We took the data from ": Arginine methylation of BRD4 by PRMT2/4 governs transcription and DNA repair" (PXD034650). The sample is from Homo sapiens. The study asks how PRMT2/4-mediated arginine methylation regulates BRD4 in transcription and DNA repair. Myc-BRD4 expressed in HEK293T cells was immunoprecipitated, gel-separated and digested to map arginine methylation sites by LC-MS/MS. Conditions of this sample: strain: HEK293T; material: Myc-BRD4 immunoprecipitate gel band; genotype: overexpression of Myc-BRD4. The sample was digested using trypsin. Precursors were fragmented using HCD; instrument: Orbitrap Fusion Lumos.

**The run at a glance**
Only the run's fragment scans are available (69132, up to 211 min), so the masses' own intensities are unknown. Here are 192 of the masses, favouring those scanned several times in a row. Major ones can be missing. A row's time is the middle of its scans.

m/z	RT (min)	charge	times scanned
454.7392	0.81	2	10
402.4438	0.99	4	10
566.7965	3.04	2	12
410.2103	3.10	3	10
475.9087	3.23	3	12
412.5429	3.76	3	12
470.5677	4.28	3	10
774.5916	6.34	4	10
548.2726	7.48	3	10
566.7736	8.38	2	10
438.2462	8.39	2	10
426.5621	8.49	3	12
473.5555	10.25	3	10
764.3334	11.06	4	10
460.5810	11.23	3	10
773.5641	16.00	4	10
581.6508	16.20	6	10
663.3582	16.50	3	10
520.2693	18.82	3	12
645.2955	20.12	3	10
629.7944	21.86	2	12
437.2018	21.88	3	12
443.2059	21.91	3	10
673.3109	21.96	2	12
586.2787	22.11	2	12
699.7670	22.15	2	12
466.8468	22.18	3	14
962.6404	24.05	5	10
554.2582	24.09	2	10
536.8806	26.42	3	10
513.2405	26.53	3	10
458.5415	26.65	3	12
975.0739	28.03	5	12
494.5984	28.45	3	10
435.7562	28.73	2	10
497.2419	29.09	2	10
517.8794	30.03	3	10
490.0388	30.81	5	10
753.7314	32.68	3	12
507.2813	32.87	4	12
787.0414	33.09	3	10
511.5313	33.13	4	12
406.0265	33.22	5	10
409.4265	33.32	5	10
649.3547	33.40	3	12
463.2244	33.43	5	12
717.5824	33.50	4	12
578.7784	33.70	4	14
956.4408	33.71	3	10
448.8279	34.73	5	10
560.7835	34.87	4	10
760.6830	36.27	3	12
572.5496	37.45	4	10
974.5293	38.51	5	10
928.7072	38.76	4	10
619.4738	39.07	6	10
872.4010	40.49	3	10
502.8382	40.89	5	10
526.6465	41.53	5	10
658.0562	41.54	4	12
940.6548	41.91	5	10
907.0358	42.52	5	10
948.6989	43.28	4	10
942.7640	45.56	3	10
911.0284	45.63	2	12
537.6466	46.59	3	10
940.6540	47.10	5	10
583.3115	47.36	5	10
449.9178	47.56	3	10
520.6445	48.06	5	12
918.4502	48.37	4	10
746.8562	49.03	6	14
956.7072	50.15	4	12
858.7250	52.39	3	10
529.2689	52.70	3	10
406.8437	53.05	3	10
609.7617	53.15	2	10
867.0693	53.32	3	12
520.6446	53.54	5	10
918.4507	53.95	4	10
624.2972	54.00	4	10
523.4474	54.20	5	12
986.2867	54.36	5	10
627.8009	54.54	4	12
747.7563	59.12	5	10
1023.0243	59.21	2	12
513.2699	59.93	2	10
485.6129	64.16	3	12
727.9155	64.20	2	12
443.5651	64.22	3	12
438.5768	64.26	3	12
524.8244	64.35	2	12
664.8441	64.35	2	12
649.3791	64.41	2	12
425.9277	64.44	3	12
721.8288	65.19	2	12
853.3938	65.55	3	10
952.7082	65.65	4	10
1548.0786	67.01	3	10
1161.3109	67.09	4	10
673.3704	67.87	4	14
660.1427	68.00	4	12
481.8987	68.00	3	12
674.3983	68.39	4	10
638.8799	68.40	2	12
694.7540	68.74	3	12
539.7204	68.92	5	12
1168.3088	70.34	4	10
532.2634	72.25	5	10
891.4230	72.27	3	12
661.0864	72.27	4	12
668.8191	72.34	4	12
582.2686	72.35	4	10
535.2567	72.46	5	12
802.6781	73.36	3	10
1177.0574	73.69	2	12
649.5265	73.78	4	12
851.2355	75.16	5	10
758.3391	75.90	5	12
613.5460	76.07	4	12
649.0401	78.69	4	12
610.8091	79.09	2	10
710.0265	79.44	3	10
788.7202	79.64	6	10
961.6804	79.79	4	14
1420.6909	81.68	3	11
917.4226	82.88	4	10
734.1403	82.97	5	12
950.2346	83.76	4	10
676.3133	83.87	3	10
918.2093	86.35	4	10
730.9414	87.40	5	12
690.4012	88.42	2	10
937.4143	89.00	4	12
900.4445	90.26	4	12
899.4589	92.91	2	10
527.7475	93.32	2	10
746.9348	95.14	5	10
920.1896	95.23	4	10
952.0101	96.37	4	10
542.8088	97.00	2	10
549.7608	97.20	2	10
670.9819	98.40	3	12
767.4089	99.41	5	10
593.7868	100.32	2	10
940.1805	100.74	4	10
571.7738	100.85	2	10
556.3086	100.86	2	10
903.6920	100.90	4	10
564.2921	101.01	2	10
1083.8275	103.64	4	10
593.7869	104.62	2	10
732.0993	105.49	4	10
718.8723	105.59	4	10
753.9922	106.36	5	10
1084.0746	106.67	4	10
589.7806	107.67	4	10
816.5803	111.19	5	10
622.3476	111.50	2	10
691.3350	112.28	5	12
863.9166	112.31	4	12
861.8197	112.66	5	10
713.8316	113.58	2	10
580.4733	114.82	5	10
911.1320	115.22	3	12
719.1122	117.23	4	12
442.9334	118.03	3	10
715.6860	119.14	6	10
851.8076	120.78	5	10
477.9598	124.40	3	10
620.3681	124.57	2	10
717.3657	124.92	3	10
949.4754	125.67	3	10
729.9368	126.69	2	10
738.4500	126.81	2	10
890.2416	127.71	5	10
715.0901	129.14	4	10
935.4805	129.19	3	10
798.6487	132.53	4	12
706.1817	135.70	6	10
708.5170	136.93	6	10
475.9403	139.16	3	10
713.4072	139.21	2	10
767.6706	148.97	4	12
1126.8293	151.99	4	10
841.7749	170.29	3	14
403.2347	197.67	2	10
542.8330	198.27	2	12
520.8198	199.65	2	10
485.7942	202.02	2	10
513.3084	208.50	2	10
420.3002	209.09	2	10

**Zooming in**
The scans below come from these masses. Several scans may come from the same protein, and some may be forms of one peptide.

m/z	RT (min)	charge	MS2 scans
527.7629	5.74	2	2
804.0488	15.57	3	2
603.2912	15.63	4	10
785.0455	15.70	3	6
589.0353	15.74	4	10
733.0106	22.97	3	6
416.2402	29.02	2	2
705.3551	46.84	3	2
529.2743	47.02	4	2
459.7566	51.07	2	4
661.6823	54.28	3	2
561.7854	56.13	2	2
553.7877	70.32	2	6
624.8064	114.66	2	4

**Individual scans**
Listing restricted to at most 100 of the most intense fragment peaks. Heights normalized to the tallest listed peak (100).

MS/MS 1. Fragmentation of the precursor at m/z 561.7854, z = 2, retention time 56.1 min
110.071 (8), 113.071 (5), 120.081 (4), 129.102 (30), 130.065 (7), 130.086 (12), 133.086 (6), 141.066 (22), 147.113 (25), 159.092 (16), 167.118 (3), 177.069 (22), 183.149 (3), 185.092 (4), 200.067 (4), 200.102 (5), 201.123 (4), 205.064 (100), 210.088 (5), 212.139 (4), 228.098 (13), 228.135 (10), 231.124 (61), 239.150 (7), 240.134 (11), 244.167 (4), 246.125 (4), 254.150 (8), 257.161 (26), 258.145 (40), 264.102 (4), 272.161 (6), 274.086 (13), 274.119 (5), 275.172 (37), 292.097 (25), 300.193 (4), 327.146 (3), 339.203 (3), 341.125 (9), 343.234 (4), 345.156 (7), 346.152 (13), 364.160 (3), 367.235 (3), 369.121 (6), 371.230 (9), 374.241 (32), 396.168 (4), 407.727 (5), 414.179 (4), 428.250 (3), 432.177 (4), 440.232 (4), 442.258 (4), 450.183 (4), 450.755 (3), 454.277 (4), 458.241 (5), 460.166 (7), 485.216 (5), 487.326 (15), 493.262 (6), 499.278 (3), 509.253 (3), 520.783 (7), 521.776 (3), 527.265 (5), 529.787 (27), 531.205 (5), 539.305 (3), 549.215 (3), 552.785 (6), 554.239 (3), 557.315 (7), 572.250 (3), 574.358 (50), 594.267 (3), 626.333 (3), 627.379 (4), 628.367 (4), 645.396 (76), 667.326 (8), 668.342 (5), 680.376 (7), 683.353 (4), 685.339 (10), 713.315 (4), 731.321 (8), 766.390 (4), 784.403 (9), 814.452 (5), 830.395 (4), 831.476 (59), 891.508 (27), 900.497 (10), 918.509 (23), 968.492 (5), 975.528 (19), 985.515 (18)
Interpreted peaks: y1-H2O = 129.102, y1-NH3 = 130.086, b2-CH4SO = 141.066, y1 = 147.113, Imm-W = 159.092, a2 = 177.069, internal-SL = 201.123, b2 = 205.064, b3-CH4SO = 228.098, internal-VQ = 228.135, internal-SW-CO = 246.125, internal-ASL-H2O = 254.150, y2-H2O = 257.161, y2-NH3 = 258.145, a3 = 264.102, internal-ASL = 272.161, b3-H2O = 274.086, internal-SW = 274.119, y2 = 275.172, b3 = 292.097, internal-SLV = 300.193, internal-SWA-H2O = 327.146, internal-SWA = 345.156, internal-ASLV = 371.230, y3 = 374.241, y7-NH3++ = 407.727, b4-CH4SO = 414.179, internal-SLVQ = 428.250, y8-H2O++ = 450.755, internal-WASL = 458.241, b4-H2O = 460.166, b5-CH4SO = 485.216, y4 = 487.326, prec-CH4SO++ = 529.787, b5-H2O = 531.205, b5 = 549.215, prec-H2O++ = 552.785, b6-CH4SO = 572.250, y5 = 574.358, y6-H2O = 627.379, y6-NH3 = 628.367, y6 = 645.396, b7-H2O = 731.321, b8-CH4SO = 784.403, y7-NH3 = 814.452, b8-H2O = 830.395, y7 = 831.476, y8-H2O = 900.497, y8 = 918.509, y9 = 975.528
Rank 1: M[Oxidation]GSWASLVQK - firm

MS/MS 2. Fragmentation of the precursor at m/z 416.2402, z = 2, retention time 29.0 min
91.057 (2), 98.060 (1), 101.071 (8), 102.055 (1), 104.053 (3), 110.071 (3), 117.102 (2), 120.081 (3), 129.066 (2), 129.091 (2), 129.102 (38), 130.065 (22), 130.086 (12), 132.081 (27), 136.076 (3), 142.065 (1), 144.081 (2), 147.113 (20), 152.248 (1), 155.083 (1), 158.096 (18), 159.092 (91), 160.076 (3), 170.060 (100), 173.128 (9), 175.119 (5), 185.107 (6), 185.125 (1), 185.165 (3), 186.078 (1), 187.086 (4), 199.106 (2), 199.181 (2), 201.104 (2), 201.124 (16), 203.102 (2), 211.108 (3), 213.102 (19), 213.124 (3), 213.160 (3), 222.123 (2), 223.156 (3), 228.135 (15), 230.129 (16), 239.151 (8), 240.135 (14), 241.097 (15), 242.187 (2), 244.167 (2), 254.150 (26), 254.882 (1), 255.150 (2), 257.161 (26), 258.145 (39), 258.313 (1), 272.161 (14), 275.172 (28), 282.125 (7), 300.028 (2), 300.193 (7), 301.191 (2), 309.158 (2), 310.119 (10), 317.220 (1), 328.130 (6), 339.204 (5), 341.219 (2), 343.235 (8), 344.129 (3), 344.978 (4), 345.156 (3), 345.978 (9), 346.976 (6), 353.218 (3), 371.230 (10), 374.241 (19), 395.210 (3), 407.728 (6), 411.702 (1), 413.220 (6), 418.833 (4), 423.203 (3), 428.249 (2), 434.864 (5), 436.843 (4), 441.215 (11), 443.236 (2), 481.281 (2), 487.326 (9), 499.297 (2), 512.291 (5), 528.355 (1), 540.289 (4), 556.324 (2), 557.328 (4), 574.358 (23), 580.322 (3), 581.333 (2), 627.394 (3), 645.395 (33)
Relative to scan 1, the neutral mass is about 291.09 Da lighter. Recurring here: that scan's y1, y2, y3, y4, y5 and y6.
Interpreted peaks: Imm-Q = 101.071, y1-H2O = 129.102, y1-NH3 = 130.086, y1 = 147.113, Imm-W = 159.092, a2 = 230.129, y4++ = 244.167, internal-ASL-H2O = 254.150, y2-H2O = 257.161, y2-NH3 = 258.145, internal-ASL = 272.161, y2 = 275.172, internal-SLV = 300.193, internal-LVQ = 341.219, b3 = 345.156, internal-ASLV = 371.230, y3 = 374.241, prec-NH3++ = 407.728, internal-SLVQ = 428.249, y4 = 487.326, y5-NH3 = 557.328, y5 = 574.358, y6 = 645.395
Rank 1: WASLVQK - firm

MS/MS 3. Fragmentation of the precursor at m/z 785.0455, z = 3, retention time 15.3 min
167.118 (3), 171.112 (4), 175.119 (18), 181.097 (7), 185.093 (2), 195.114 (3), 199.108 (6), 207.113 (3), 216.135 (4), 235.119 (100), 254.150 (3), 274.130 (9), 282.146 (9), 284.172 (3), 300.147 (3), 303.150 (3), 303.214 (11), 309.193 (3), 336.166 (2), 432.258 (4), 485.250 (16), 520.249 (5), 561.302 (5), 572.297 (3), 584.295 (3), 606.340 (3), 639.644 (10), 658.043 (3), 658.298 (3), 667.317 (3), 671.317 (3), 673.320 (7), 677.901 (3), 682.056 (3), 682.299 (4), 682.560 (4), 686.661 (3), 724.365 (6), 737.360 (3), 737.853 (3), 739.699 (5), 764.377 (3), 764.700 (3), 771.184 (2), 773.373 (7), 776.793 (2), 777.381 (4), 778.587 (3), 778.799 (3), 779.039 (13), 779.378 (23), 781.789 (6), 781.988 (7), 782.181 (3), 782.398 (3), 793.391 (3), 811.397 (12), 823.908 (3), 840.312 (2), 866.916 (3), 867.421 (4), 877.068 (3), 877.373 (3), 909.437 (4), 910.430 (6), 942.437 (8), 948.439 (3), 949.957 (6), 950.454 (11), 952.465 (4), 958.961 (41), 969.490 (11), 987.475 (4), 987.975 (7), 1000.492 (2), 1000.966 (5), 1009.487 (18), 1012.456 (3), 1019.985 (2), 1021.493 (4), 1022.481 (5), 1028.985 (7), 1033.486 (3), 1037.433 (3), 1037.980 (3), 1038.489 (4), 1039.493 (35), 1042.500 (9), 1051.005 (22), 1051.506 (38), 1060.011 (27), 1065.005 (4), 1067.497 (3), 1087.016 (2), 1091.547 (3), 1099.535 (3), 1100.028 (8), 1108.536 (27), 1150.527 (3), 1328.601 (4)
Interpreted peaks: internal-PT-CO = 171.112, y1 = 175.119, internal-PT-H2O = 181.097, internal-PS = 185.093, internal-PT = 199.108, internal-KS = 216.135, b2 = 235.119, b3 = 336.166, y7++ = 485.250, y4 = 606.340, y11++ = 673.320, y12++ = 737.360, prec-H2O+++ = 779.039, prec-NH3+++ = 779.378, y15++ = 866.916, y15++ iso1 = 867.421, y16++ = 910.430, y17-H2O++ = 949.957, y17-NH3++ = 950.454, y7-NH3 = 952.465, y17++ = 958.961, y7 = 969.490, y18-H2O++ = 1000.492, y18-NH3++ = 1000.966, y18++ = 1009.487, y19-H2O++ = 1051.005, y19-NH3++ = 1051.506, y19++ = 1060.011, y8-NH3 = 1067.497, y20-H2O++ = 1099.535, y20-NH3++ = 1100.028, y20++ = 1108.536, y11-NH3 = 1328.601
Rank 1: HPTTPSSTAKSSSDSFEQFRR - firm

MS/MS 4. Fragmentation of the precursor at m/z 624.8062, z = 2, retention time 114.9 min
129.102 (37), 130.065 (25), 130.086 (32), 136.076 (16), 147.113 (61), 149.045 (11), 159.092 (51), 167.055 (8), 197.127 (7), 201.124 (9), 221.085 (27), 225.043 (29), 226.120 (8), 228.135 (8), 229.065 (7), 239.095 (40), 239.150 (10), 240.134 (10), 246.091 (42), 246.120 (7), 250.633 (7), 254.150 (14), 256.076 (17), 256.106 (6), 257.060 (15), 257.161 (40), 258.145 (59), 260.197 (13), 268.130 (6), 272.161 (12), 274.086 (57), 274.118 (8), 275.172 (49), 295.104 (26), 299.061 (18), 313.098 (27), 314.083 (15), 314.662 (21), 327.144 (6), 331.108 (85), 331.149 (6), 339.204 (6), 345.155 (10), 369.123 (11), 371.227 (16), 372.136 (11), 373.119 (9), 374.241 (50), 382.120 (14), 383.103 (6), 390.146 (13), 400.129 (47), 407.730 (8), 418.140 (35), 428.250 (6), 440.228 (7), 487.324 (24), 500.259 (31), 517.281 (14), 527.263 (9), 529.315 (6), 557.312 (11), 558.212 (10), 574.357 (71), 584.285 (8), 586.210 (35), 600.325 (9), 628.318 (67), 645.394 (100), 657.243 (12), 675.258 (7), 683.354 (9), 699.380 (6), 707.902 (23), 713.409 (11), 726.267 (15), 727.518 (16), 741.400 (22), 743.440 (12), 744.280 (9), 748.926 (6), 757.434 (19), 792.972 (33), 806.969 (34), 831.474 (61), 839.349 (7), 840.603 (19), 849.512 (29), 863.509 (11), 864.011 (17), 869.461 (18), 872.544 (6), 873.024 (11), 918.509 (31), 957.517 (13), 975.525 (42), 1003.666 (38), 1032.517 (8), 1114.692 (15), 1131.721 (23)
Relative to scan 2, this peptide measures about 417.13 Da heavier. Recurring here: scan 2's y1, y2, y3, y4, y5 and y6.
Interpreted peaks: y1-H2O = 129.102, y1-NH3 = 130.086, y1 = 147.113, Imm-W = 159.092, internal-SL = 201.124, internal-VQ = 228.135, a2 = 246.091, internal-ASL-H2O = 254.150, b2-H2O = 256.076, internal-SW-H2O = 256.106, b2-NH3 = 257.060, y2-H2O = 257.161, y2-NH3 = 258.145, internal-ASL = 272.161, b2 = 274.086, internal-SW = 274.118, y2 = 275.172, b3-H2O = 313.098, b3-NH3 = 314.083, internal-SWA-H2O = 327.144, b3 = 331.108, internal-SWA = 345.155, internal-ASLV = 371.227, y3 = 374.241, a4 = 390.146, b4-H2O = 400.129, y7-NH3++ = 407.730, b4 = 418.140, internal-SLVQ = 428.250, y4 = 487.324, y5 = 574.357, b5-H2O = 586.210, y6 = 645.394, b6-H2O = 657.243, b6 = 675.258, b7-H2O = 744.280, y7 = 831.474, y8 = 918.509, y9-H2O = 957.517, y9 = 975.525
Rank 1: [Formyl]-NMGSWASLVQK - fair

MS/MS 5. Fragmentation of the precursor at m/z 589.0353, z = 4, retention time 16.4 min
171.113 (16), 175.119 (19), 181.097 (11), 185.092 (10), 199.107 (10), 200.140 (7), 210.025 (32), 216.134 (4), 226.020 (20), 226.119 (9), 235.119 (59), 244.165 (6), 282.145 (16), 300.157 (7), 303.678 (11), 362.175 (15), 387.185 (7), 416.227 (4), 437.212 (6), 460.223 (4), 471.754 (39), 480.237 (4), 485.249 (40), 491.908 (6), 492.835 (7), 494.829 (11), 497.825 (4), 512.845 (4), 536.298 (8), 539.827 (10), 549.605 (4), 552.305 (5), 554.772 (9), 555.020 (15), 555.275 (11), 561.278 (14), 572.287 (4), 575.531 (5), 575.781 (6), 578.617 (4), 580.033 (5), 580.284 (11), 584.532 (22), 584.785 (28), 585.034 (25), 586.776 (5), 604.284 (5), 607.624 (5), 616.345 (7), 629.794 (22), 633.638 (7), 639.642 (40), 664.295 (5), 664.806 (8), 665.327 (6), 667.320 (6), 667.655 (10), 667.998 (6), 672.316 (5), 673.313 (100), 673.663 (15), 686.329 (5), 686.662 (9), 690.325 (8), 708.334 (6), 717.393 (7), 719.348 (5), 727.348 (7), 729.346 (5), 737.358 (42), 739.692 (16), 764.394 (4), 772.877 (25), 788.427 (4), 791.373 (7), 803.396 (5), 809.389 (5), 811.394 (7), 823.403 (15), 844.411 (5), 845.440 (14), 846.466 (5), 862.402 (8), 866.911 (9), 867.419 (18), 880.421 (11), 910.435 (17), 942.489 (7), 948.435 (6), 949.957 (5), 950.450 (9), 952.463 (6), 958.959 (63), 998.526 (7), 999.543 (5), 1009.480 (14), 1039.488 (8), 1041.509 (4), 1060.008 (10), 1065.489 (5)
The same neutral mass as scan 3, at another charge. Shared peaks include scan 3's y7++, y11++, y12++, y15++, y16++, y17++, y18++ and y19++.
Interpreted peaks: internal-PT-CO = 171.113, y1 = 175.119, internal-PT-H2O = 181.097, internal-PS = 185.092, internal-PT = 199.107, internal-AK = 200.140, internal-KS = 216.134, b2 = 235.119, internal-PTT-H2O = 282.145, internal-PTT = 300.157, y4++ = 303.678, y8+++ = 362.175, internal-TTPS = 387.185, b4 = 437.212, y7++ = 485.249, y12+++ = 491.908, y20++++ = 554.772, y20++++ iso1 = 555.020, y20++++ iso2 = 555.275, internal-EQFR = 561.278, prec-H2O++++ = 584.532, prec-NH3++++ = 584.785, prec-NH3++++ iso1 = 585.034, y10++ = 629.794, y17+++ = 639.642, y11-NH3++ = 664.806, y11++ = 673.313, b7-H2O = 690.325, b7 = 708.334, y12++ = 737.358, y13++ = 772.877, b8-H2O = 791.373, b8 = 809.389, y14++ = 823.403, b9-H2O = 862.402, y15++ = 866.911, y15++ iso1 = 867.419, b9 = 880.421, y16++ = 910.435, y17-H2O++ = 949.957, y17-NH3++ = 950.450, y7-NH3 = 952.463, y17++ = 958.959, y18++ = 1009.480, y19++ = 1060.008
Rank 1: HPTTPSSTAKSSSDSFEQFRR - firm

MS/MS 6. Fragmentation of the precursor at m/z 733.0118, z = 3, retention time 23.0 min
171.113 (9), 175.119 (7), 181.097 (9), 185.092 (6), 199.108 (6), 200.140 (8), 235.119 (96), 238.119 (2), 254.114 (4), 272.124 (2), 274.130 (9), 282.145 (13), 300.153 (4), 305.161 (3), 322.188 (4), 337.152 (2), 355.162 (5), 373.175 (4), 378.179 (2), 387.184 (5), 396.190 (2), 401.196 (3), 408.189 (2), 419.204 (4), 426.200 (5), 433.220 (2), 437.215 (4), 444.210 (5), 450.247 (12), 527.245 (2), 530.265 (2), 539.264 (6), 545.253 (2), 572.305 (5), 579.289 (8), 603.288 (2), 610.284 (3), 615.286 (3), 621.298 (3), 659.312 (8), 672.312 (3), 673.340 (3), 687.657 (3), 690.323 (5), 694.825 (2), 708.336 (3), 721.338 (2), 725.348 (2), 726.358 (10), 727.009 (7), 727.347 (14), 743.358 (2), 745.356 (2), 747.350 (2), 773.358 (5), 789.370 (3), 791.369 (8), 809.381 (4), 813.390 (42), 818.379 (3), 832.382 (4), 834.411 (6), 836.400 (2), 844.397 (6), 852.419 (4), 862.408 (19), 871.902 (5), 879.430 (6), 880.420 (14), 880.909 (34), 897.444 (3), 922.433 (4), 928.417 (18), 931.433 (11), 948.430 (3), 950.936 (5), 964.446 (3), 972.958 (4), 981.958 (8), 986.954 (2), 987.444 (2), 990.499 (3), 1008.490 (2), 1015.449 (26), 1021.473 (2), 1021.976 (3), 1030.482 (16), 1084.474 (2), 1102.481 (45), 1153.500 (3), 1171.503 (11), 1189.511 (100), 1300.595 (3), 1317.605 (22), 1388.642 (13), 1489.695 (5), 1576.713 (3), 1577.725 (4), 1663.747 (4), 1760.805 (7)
Relative to scan 5, the neutral mass is about 156.10 Da lighter. The peaks in common include that scan's b2, b4, b7, b8, b9 and y1. Moved by the same mass, divided by the ion's charge: scan 5's y12++ to 659.312 (y11++ here), y13++ to 694.825 (y12++ here), y14++ to 745.356 (y13++ here), y16++ to 832.382 (y15++ here), y17++ to 880.909 (y16++ here).
Interpreted peaks: internal-PT-CO = 171.113, y1 = 175.119, internal-PT-H2O = 181.097, internal-PS = 185.092, internal-PT = 199.108, internal-AK = 200.140, b2 = 235.119, internal-PSS-H2O = 254.114, internal-PSS = 272.124, y2-NH3 = 305.161, y2 = 322.188, internal-TPSS = 373.175, b8-H2O++ = 396.190, b4-H2O = 419.204, y3-NH3 = 433.220, b4 = 437.215, internal-PSSTA = 444.210, y3 = 450.247, internal-PSSTAK = 572.305, y4 = 579.289, b6-H2O = 603.288, b6 = 621.298, y11++ = 659.312, b7-H2O = 690.323, y12++ = 694.825, b7 = 708.336, y5 = 726.358, prec-H2O+++ = 727.009, prec-H2O+++ iso1 = 727.347, y13++ = 745.356, b8-H2O = 791.369, b8 = 809.381, y6 = 813.390, y15++ = 832.382, a9 = 852.419, b9-H2O = 862.408, y16-H2O++ = 871.902, b9 = 880.420, y16++ = 880.909, y17-H2O++ = 922.433, y7 = 928.417, y17++ = 931.433, y18-H2O++ = 972.958, y18++ = 981.958, b10-H2O = 990.499, y8 = 1015.449, y19-H2O++ = 1021.473, y19-NH3++ = 1021.976, y19++ = 1030.482, y9-H2O = 1084.474, y9 = 1102.481, y10-H2O = 1171.503, y10 = 1189.511, y11 = 1317.605, y12 = 1388.642, y13 = 1489.695, y14 = 1576.713, y14 iso1 = 1577.725, y15 = 1663.747, y16 = 1760.805
Rank 1: HPTTPSSTAKSSSDSFEQFR - firm

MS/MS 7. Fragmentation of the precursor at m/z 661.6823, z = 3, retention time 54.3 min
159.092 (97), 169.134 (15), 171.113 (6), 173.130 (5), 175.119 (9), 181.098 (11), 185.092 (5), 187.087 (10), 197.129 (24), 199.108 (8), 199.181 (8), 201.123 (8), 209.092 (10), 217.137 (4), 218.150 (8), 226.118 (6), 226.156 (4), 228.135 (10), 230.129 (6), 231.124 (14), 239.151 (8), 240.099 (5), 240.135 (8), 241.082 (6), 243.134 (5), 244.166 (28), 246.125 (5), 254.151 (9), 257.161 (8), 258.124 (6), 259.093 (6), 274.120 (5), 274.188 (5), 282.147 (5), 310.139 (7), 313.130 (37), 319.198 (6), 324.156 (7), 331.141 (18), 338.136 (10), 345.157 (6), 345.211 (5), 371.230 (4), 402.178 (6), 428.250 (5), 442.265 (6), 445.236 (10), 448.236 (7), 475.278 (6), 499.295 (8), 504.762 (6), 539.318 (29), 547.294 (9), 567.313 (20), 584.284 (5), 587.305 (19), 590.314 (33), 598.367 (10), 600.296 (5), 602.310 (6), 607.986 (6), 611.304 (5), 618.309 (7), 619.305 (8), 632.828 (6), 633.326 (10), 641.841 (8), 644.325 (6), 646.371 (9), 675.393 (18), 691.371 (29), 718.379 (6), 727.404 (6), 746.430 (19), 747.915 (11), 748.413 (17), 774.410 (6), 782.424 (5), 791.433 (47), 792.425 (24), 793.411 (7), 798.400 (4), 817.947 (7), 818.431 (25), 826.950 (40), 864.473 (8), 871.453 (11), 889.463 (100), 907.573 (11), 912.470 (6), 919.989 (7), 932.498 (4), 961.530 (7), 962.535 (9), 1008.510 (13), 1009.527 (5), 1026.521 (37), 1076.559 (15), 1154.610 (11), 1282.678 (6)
Interpreted peaks: Imm-W = 159.092, internal-PT-CO = 171.113, internal-PT-H2O = 181.098, internal-PS = 185.092, internal-PT = 199.108, y2-NH3 = 201.123, y2 = 218.150, internal-VQ = 228.135, internal-WA-CO = 230.129, internal-SW-CO = 246.125, internal-QK = 257.161, internal-WA = 258.124, internal-SW = 274.120, b3-H2O = 313.130, y3 = 319.198, b3 = 331.141, internal-SWA = 345.157, internal-ASLV = 371.230, b4 = 402.178, internal-SLVQ = 428.250, y9++ = 445.236, y10-H2O++ = 504.762, b6-H2O = 584.284, b11-H2O++ = 587.305, y6 = 590.314, y12-H2O++ = 632.828, y12-NH3++ = 633.326, y12++ = 641.841, y14++ = 747.915, y14++ iso1 = 748.413, y15-H2O++ = 782.424, y15++ = 791.433, y16-H2O++ = 817.947, y16-NH3++ = 818.431, y16++ = 826.950, y9-H2O = 871.453, y9 = 889.463, y17++ = 919.989, y10-H2O = 1008.510, y10 = 1026.521, b10-H2O = 1076.559, y11 = 1154.610, y12 = 1282.678
Rank 1: GSWASLVQKHPTTPSSTAK - firm

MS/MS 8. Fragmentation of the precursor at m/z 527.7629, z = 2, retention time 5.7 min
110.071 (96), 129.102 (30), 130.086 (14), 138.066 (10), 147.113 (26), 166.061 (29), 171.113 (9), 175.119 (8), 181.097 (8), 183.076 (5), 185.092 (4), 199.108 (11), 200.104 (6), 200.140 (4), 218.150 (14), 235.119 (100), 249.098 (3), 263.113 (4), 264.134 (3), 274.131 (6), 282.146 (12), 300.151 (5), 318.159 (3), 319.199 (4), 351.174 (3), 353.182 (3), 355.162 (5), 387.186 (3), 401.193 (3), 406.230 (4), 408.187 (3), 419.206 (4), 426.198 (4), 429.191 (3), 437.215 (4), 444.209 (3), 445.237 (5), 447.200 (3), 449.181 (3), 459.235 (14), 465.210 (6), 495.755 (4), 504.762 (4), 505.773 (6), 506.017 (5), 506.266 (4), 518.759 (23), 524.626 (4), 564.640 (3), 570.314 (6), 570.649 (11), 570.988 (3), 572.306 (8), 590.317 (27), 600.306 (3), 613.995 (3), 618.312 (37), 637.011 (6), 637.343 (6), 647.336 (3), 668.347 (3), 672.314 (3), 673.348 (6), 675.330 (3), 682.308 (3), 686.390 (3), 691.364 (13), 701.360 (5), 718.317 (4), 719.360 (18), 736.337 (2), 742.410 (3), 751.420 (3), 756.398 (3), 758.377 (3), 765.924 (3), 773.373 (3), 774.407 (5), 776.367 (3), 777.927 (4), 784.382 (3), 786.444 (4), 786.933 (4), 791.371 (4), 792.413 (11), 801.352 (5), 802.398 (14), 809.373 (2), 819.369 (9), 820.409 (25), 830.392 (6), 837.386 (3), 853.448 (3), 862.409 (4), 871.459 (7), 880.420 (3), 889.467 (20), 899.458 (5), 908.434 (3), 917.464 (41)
Interpreted peaks: Imm-H = 110.071, y1-H2O = 129.102, y1-NH3 = 130.086, y1 = 147.113, internal-PT-CO = 171.113, internal-PT-H2O = 181.097, internal-PS = 185.092, internal-PT = 199.108, y2-H2O = 200.140, y2 = 218.150, b2 = 235.119, b3-H2O = 318.159, y3 = 319.199, y7-H2O++ = 351.174, y4 = 406.230, a4 = 437.215, internal-PSSTA = 444.209, b4-H2O = 447.200, y9++ = 459.235, b4 = 465.210, prec-H2O++ = 518.759, y6-H2O = 572.306, y6 = 590.317, y7-H2O = 701.360, b7-H2O = 718.317, y7 = 719.360, b7 = 736.337, y8-H2O = 802.398, b8-H2O = 819.369, y8 = 820.409, b8 = 837.386, y9-H2O = 899.458, y9 = 917.464
Rank 1: HPTT[Formyl]PSSTAK - speculative; else HPTTPS[Formyl]STAK - speculative; else HPT[Formyl]TPSSTAK - speculative
Same sequence; the site is what is uncertain.

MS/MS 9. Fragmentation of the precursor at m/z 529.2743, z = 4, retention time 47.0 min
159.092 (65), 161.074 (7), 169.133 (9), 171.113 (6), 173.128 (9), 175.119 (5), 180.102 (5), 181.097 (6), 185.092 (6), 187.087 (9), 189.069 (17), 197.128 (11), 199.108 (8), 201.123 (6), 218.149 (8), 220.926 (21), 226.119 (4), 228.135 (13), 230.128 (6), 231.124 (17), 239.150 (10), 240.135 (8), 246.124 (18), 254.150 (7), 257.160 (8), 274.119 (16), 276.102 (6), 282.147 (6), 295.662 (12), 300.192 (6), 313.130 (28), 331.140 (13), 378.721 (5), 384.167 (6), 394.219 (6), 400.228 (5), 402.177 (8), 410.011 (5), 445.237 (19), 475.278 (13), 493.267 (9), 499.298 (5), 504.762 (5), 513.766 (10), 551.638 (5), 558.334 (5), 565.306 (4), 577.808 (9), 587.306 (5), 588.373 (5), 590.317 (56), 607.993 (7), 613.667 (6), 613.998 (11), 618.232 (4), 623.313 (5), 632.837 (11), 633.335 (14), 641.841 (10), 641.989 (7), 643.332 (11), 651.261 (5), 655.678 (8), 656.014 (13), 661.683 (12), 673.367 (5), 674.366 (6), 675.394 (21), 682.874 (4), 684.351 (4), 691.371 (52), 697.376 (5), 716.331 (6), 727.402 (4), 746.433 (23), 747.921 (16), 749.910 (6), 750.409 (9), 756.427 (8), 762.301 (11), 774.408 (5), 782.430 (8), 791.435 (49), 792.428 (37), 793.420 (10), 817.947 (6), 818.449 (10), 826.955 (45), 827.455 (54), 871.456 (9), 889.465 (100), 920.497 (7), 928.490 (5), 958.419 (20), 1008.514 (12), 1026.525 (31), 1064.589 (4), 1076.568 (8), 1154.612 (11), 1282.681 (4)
Compared with scan 7, the neutral mass is about 131.04 Da heavier. Recurring here: scan 7's y9++, y10, y11, y12, y12++, y14++, y15++ and y16++.
Interpreted peaks: Imm-W = 159.092, a2 = 161.074, internal-PT-CO = 171.113, internal-PT-H2O = 181.097, internal-PS = 185.092, b2 = 189.069, internal-PT = 199.108, y2-NH3 = 201.123, y2 = 218.149, internal-VQ = 228.135, internal-SW-CO = 246.124, internal-QK = 257.160, internal-SW = 274.119, b3 = 276.102, y6++ = 295.662, internal-SLV = 300.192, internal-GSW-H2O = 313.130, internal-GSW = 331.140, internal-QKH = 394.219, internal-GSWA = 402.177, y9++ = 445.237, y5 = 493.267, y10-H2O++ = 504.762, y10++ = 513.766, y16+++ = 551.638, y11++ = 577.808, y6 = 590.317, y17+++ = 613.667, y17+++ iso1 = 613.998, y12-H2O++ = 632.837, y12-NH3++ = 633.335, y12++ = 641.841, y19+++ = 661.683, y7 = 691.371, y14++ = 747.921, y8-H2O = 774.408, y15-H2O++ = 782.430, y15++ = 791.435, y16-H2O++ = 817.947, y16-NH3++ = 818.449, y16++ = 826.955, y16++ iso1 = 827.455, y9-H2O = 871.456, y9 = 889.465, y10-H2O = 1008.514, y10 = 1026.525, y11 = 1154.612, y12 = 1282.681
Rank 1: MGSWASLVQKHPTTPSSTAK - firm

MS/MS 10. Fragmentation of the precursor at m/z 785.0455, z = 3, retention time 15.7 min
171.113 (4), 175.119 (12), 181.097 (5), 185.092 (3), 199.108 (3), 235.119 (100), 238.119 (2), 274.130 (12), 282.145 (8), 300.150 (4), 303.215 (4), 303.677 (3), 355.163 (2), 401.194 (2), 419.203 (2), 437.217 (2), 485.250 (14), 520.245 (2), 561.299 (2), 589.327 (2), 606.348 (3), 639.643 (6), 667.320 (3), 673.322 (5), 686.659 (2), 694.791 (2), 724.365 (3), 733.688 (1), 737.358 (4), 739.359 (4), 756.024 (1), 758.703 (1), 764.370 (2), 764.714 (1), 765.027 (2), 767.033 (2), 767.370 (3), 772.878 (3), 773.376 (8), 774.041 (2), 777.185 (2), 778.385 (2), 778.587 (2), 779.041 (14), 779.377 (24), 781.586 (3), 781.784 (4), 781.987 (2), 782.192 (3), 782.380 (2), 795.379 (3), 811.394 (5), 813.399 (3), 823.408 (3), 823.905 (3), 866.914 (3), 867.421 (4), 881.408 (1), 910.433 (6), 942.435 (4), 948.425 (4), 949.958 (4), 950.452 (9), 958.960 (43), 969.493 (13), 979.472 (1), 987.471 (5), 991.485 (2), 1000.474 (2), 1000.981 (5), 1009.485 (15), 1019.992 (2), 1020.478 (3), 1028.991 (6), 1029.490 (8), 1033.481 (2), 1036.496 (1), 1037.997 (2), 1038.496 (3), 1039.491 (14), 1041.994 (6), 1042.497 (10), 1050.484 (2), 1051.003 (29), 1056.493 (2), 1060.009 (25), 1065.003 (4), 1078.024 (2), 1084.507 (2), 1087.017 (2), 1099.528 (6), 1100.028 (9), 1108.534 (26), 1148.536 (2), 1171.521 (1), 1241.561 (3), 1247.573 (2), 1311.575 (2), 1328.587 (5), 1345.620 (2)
The same precursor as scan 3 and at about the same time. Recurring here: scan 3's y7++, y12++, y15++, y16++, y17++, y18++, y19++ and y20++.
Interpreted peaks: internal-PT-CO = 171.113, y1 = 175.119, internal-PT-H2O = 181.097, internal-PS = 185.092, internal-PT = 199.108, b2 = 235.119, y4++ = 303.677, b4-H2O = 419.203, b4 = 437.217, y7++ = 485.250, y4-NH3 = 589.327, y4 = 606.348, y18+++ = 673.322, y12++ = 737.358, y20+++ = 739.359, y13-NH3++ = 764.370, y13++ = 772.878, prec-H2O+++ = 779.041, prec-NH3+++ = 779.377, y14++ = 823.408, y14++ iso1 = 823.905, y15++ = 866.914, y15++ iso1 = 867.421, y16++ = 910.433, y17-H2O++ = 949.958, y17-NH3++ = 950.452, y17++ = 958.960, y7 = 969.493, b10-NH3 = 991.485, y18-H2O++ = 1000.474, y18++ = 1009.485, y19-H2O++ = 1051.003, y19++ = 1060.009, y20-H2O++ = 1099.528, y20-NH3++ = 1100.028, y20++ = 1108.534, y10-NH3 = 1241.561, y11-NH3 = 1328.587, y11 = 1345.620
Rank 1: HPTTPSSTAKSSSDSFEQFRR - firm

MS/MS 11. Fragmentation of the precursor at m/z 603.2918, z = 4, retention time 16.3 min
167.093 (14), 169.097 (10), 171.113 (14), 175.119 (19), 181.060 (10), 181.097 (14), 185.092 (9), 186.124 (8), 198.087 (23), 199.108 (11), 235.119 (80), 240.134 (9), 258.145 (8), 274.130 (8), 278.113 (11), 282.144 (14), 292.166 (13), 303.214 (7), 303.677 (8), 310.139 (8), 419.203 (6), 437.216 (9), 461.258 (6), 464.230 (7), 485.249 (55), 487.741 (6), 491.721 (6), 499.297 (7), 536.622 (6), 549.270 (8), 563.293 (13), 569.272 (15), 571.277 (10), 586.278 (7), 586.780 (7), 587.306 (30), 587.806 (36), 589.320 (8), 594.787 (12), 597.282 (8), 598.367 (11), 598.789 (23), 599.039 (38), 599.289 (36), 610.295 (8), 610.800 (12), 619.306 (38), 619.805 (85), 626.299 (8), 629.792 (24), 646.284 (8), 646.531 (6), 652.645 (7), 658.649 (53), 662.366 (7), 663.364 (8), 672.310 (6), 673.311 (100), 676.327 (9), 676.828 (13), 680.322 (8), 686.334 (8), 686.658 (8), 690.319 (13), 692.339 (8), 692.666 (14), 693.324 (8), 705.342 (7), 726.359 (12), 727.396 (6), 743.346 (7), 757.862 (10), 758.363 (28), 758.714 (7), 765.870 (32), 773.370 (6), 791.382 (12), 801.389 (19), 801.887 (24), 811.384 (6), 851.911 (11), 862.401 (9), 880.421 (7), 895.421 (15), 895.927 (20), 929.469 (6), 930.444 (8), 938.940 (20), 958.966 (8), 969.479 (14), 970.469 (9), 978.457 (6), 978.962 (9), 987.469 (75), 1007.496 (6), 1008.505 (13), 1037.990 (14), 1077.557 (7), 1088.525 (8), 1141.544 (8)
Against scan 3, this peptide measures about 57.02 Da heavier. Shared peaks include scan 3's b2, y1, y7, y7++ and y11++. Moved by the same mass, divided by the ion's charge: scan 3's y12++ to 765.870, y15++ to 895.421, y16++ to 938.940, y17++ to 987.469, y18++ to 1037.990.
Interpreted peaks: internal-PT-CO = 171.113, y1 = 175.119, internal-PT-H2O = 181.097, internal-PS = 185.092, internal-PT = 199.108, b2 = 235.119, y4++ = 303.677, b4-H2O = 419.203, b4 = 437.216, y3-NH3 = 461.258, y7++ = 485.249, y9++ = 586.278, y9++ iso1 = 586.780, y4-NH3 = 589.320, y15+++ = 597.282, prec-H2O++++ = 598.789, prec-NH3++++ = 599.039, prec-NH3++++ iso1 = 599.289, y16+++ = 626.299, y10++ = 629.792, y17+++ = 658.649, y11++ = 673.311, b7-H2O = 690.319, y18+++ = 692.339, y20+++ = 758.363, y12++ = 765.870, y13++ = 801.389, y13++ iso1 = 801.887, y14++ = 851.911, b9-H2O = 862.401, b9 = 880.421, y15++ = 895.421, y15++ iso1 = 895.927, y16-NH3++ = 930.444, y16++ = 938.940, y7 = 969.479, y17-H2O++ = 978.457, y17-NH3++ = 978.962, y17++ = 987.469, y18++ = 1037.990, y19++ = 1088.525
Rank 1: HPTTPSSTAK[Carbamidomethyl]SSSDSFEQFRR - fair

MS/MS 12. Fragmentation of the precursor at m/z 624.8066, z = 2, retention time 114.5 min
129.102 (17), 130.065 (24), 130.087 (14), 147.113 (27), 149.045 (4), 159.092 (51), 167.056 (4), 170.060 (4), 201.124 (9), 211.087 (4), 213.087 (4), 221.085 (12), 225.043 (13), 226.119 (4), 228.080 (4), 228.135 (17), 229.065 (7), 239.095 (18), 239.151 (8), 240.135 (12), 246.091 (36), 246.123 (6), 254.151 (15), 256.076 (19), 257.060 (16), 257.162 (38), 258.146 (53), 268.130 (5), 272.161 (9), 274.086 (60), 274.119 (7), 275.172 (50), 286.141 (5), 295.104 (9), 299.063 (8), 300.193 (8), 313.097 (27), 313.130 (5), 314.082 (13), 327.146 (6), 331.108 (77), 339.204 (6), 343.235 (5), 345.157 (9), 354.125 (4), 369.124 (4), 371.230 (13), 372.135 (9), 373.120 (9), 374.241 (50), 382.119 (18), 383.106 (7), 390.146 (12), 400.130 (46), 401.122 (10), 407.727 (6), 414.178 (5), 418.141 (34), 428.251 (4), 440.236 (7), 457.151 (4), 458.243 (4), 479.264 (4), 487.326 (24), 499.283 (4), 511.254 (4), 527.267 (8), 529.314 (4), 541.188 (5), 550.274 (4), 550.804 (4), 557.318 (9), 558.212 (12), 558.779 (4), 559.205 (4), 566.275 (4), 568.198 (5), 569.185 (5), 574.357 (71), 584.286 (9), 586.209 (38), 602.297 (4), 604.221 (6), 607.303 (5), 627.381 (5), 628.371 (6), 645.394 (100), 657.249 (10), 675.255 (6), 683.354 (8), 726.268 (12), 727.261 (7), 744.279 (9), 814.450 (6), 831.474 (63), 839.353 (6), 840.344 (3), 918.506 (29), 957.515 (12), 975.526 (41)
Relative to scan 2, the neutral mass is about 417.13 Da heavier. The peaks in common include scan 2's y1, y2, y3, y4, y5 and y6.
Interpreted peaks: y1-H2O = 129.102, y1-NH3 = 130.087, y1 = 147.113, Imm-W = 159.092, internal-SL = 201.124, internal-VQ = 228.135, a2 = 246.091, internal-SW-CO = 246.123, internal-ASL-H2O = 254.151, b2-H2O = 256.076, b2-NH3 = 257.060, y2-H2O = 257.162, y2-NH3 = 258.146, internal-ASL = 272.161, b2 = 274.086, internal-SW = 274.119, y2 = 275.172, internal-SLV = 300.193, b3-H2O = 313.097, b3-NH3 = 314.082, internal-SWA-H2O = 327.146, b3 = 331.108, internal-SWA = 345.157, internal-ASLV = 371.230, y3 = 374.241, a4 = 390.146, b4-H2O = 400.130, y7-NH3++ = 407.727, b4 = 418.141, internal-SLVQ = 428.251, internal-WASL = 458.243, y9-H2O++ = 479.264, y4 = 487.326, y5 = 574.357, b5-H2O = 586.209, b5 = 604.221, y6-H2O = 627.381, y6-NH3 = 628.371, y6 = 645.394, b6-H2O = 657.249, b6 = 675.255, b7-H2O = 744.279, y7-NH3 = 814.450, y7 = 831.474, y8 = 918.506, y9-H2O = 957.515, y9 = 975.526
Rank 1: [Formyl]-NMGSWASLVQK - fair

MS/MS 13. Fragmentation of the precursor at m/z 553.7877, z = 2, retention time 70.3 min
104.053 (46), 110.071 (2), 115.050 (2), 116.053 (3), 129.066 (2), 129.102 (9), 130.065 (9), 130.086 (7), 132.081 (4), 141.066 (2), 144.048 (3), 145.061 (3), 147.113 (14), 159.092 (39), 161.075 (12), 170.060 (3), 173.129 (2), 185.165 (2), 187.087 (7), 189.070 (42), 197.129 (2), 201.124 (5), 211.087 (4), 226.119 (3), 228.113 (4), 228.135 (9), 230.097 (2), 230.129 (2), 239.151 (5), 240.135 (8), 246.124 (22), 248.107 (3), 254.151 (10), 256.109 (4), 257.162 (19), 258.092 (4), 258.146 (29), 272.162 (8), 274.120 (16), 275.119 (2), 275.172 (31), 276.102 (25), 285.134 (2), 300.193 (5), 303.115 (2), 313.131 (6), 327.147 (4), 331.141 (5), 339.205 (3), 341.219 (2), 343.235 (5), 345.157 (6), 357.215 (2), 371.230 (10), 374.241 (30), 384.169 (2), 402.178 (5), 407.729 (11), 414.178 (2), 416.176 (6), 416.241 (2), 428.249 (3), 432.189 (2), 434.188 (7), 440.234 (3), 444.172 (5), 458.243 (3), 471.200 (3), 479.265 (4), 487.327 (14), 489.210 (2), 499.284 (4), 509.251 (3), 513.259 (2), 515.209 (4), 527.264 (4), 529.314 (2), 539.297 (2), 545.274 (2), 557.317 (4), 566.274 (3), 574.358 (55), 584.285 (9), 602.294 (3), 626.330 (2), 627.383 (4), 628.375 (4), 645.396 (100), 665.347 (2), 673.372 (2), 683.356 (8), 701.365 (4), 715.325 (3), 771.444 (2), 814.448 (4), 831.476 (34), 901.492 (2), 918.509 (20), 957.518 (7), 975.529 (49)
Compared with scan 1, this peptide measures about 16.00 Da lighter. Shared peaks include that scan's y2, y3, y4, y5, y6, y7, y8 and y9. Shifted by that mass: that scan's b2 to 189.070, b3 to 276.102.
Interpreted peaks: Imm-M = 104.053, y1-H2O = 129.102, y1-NH3 = 130.086, internal-GS = 145.061, y1 = 147.113, Imm-W = 159.092, a2 = 161.075, internal-SL-CO = 173.129, b2 = 189.070, internal-SL = 201.124, internal-VQ = 228.135, internal-SW-CO = 246.124, a3 = 248.107, internal-ASL-H2O = 254.151, internal-SW-H2O = 256.109, y2-H2O = 257.162, b3-H2O = 258.092, y2-NH3 = 258.146, internal-ASL = 272.162, internal-SW = 274.120, y2 = 275.172, b3 = 276.102, internal-SLV = 300.193, internal-GSW-H2O = 313.131, internal-SWA-H2O = 327.147, internal-GSW = 331.141, internal-LVQ = 341.219, internal-SWA = 345.157, y3-NH3 = 357.215, internal-ASLV = 371.230, y3 = 374.241, internal-GSWA = 402.178, y7-NH3++ = 407.729, y7++ = 416.241, internal-SLVQ = 428.249, internal-SWAS = 432.189, b4-H2O = 444.172, internal-WASL = 458.243, y9-H2O++ = 479.265, y4 = 487.327, b5-H2O = 515.209, prec-NH3++ = 545.274, y5 = 574.358, y6-H2O = 627.383, y6-NH3 = 628.375, y6 = 645.396, b7-H2O = 715.325, y7-NH3 = 814.448, y7 = 831.476, y8 = 918.509, y9-H2O = 957.518, y9 = 975.529
Rank 1: MGSWASLVQK - firm

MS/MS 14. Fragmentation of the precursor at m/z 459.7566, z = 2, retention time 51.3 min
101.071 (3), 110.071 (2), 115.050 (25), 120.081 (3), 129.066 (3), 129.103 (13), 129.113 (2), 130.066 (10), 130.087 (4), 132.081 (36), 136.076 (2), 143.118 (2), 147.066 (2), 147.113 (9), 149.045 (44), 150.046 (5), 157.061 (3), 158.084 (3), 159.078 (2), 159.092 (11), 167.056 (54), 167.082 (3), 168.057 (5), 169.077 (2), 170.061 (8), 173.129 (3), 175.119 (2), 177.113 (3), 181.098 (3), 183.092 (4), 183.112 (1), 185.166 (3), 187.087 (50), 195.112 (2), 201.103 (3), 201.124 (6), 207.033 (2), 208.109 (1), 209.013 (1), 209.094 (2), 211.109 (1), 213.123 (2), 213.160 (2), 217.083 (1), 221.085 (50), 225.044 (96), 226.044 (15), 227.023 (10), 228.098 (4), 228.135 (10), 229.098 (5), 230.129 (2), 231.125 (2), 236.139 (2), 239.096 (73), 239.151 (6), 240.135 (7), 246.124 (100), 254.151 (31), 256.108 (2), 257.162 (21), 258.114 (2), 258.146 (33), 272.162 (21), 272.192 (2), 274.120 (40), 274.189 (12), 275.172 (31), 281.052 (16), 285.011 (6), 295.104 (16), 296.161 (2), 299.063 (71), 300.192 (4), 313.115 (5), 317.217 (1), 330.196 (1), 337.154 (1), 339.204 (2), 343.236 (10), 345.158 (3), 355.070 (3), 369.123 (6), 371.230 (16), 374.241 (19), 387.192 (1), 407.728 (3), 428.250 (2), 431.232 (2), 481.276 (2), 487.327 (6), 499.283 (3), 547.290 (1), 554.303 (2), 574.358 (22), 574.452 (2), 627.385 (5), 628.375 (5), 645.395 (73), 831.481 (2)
Relative to scan 2, the neutral mass is about 87.03 Da heavier. The peaks in common include scan 2's y1, y2, y3, y4, y5 and y6.
Interpreted peaks: Imm-Q = 101.071, y1-H2O = 129.103, y1-NH3 = 130.087, y1 = 147.113, Imm-W = 159.092, a2 = 246.124, internal-ASL-H2O = 254.151, b2-H2O = 256.108, y2-H2O = 257.162, y2-NH3 = 258.146, internal-ASL = 272.162, b2 = 274.120, y2 = 275.172, internal-SLV = 300.192, b3 = 345.158, internal-ASLV = 371.230, y3 = 374.241, y7-NH3++ = 407.728, internal-SLVQ = 428.250, y4 = 487.327, y5 = 574.358, y6-H2O = 627.385, y6-NH3 = 628.375, y6 = 645.395, y7 = 831.481
Rank 1: SWASLVQK - firm

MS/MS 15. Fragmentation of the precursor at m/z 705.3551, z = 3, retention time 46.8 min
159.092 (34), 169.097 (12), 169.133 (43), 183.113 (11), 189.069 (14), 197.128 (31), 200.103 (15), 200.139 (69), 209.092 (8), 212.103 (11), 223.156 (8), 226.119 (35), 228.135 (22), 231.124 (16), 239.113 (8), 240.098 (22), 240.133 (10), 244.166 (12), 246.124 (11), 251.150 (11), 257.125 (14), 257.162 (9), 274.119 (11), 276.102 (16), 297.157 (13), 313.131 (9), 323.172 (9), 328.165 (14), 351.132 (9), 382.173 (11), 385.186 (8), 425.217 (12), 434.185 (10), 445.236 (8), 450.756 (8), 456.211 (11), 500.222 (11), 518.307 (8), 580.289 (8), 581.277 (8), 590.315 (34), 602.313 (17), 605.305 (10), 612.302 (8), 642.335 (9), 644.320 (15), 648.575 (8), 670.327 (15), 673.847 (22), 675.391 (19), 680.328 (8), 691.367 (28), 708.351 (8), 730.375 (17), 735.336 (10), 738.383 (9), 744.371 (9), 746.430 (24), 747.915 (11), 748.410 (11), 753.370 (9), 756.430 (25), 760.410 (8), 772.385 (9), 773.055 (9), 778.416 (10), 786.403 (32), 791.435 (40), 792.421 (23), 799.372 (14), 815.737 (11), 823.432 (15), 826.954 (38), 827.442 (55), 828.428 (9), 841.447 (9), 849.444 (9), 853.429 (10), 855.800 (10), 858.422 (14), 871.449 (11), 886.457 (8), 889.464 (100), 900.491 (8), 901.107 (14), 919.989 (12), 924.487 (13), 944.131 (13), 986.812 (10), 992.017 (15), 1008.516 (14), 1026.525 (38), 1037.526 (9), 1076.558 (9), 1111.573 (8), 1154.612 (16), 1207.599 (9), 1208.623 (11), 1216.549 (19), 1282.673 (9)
Same neutral mass as scan 9, at another charge and at about the same time. The peaks in common include scan 9's y9, y9++, y10, y11, y12, y14++, y15++ and y16++.
Interpreted peaks: Imm-W = 159.092, b2 = 189.069, y2-H2O = 200.139, b3 = 276.102, y9++ = 445.236, y6 = 590.315, y7 = 691.367, y14++ = 747.915, y14++ iso1 = 748.410, y15++ = 791.435, y8 = 792.421, y16++ = 826.954, y9-H2O = 871.449, y9 = 889.464, y17++ = 919.989, y19++ = 992.017, y10-H2O = 1008.516, y10 = 1026.525, y11 = 1154.612, b11-H2O = 1207.599, y12 = 1282.673
Rank 1: MGSWASLVQKHPTTPSSTAK - good

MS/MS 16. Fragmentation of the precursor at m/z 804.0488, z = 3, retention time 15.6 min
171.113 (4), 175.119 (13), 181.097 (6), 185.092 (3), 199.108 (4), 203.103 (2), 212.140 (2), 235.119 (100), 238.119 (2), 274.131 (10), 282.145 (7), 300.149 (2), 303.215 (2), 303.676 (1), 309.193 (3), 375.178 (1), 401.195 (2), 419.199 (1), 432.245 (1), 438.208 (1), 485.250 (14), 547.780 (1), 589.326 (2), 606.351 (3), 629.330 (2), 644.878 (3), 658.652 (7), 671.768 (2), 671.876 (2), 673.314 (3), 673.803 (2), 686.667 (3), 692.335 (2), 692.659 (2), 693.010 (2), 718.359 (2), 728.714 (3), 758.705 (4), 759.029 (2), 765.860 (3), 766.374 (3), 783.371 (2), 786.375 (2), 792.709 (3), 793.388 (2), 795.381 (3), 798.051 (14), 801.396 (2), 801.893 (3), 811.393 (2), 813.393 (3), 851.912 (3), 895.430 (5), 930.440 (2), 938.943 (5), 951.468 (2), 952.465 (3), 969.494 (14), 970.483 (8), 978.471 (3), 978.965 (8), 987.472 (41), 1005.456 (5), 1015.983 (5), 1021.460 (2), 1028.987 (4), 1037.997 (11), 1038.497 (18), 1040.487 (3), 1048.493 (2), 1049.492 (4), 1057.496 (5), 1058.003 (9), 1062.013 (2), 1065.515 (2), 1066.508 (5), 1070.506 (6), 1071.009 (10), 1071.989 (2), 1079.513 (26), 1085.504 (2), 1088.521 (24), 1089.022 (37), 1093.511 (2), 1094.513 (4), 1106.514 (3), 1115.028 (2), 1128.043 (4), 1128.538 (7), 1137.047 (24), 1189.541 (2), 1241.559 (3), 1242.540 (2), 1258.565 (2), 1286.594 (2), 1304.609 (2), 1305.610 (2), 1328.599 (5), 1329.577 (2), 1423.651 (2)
Compared with scan 3, this peptide measures about 57.01 Da heavier. Shared peaks include scan 3's b2, y1, y4, y7, y7++ and y11++. Shifted by that mass, divided by the ion's charge: that scan's y15++ to 895.430, y16++ to 938.943, y17++ to 987.472, y18++ to 1037.997, y19++ to 1088.521.
Interpreted peaks: internal-PT-CO = 171.113, y1 = 175.119, internal-PT-H2O = 181.097, internal-PS = 185.092, internal-PT = 199.108, internal-TT = 203.103, b2 = 235.119, y4++ = 303.676, b4-H2O = 419.199, y7++ = 485.250, y4-NH3 = 589.326, y4 = 606.351, internal-PSSTAK[Carbamidomethyl] = 629.330, y11++ = 673.314, y18+++ = 692.335, y5-NH3 = 718.359, prec-H2O+++ = 798.051, y13++ = 801.396, y13++ iso1 = 801.893, y14++ = 851.912, y15++ = 895.430, y16-NH3++ = 930.440, y16++ = 938.943, y7-NH3 = 952.465, y7 = 969.494, y17-H2O++ = 978.471, y17-NH3++ = 978.965, y17++ = 987.472, y18-H2O++ = 1028.987, y18++ = 1037.997, y18++ iso1 = 1038.497, y8-H2O = 1066.508, y19-H2O++ = 1079.513, y19++ = 1088.521, y19++ iso1 = 1089.022, y20-H2O++ = 1128.043, y20-NH3++ = 1128.538, y20++ = 1137.047, y10-NH3 = 1241.559, y11-NH3 = 1328.599, b14-H2O = 1423.651
Rank 1: HPTTPSSTAK[Carbamidomethyl]SSSDSFEQFRR - fair

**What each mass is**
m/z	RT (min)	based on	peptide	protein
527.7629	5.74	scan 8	HPTT[Formyl]PSSTAK (only a guess)	BRD4, if the peptide is right
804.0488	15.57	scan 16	HPTTPSSTAK[Carbamidomethyl]SSSDSFEQFRR (uncertain)	BRD4, if the peptide is right
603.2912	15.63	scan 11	HPTTPSSTAK[Carbamidomethyl]SSSDSFEQFRR (uncertain)	BRD4, if the peptide is right
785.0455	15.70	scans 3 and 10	HPTTPSSTAKSSSDSFEQFRR	BRD4
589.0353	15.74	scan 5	HPTTPSSTAKSSSDSFEQFRR	BRD4
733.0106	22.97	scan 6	HPTTPSSTAKSSSDSFEQFR	BRD4
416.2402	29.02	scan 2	WASLVQK	BRD4
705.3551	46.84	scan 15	MGSWASLVQKHPTTPSSTAK	BRD4
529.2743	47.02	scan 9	MGSWASLVQKHPTTPSSTAK	BRD4
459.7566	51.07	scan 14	SWASLVQK	BRD4
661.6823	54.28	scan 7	GSWASLVQKHPTTPSSTAK	BRD4
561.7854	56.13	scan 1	M[Oxidation]GSWASLVQK	BRD4
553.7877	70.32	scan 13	MGSWASLVQK	BRD4
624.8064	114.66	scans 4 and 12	[Formyl]-NMGSWASLVQK (uncertain)	BRD4, if the peptide is right

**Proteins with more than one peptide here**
- Scans 1, 2, 3, 5, 6, 7, 9, 10, 13, 14 and 15: 7 peptides of Bromodomain-containing protein 4 (BRD4, O60885). These scans cover residues 1199-1229 of its 1362 residues. Scans 4, 8, 11, 12 and 16 may belong here too.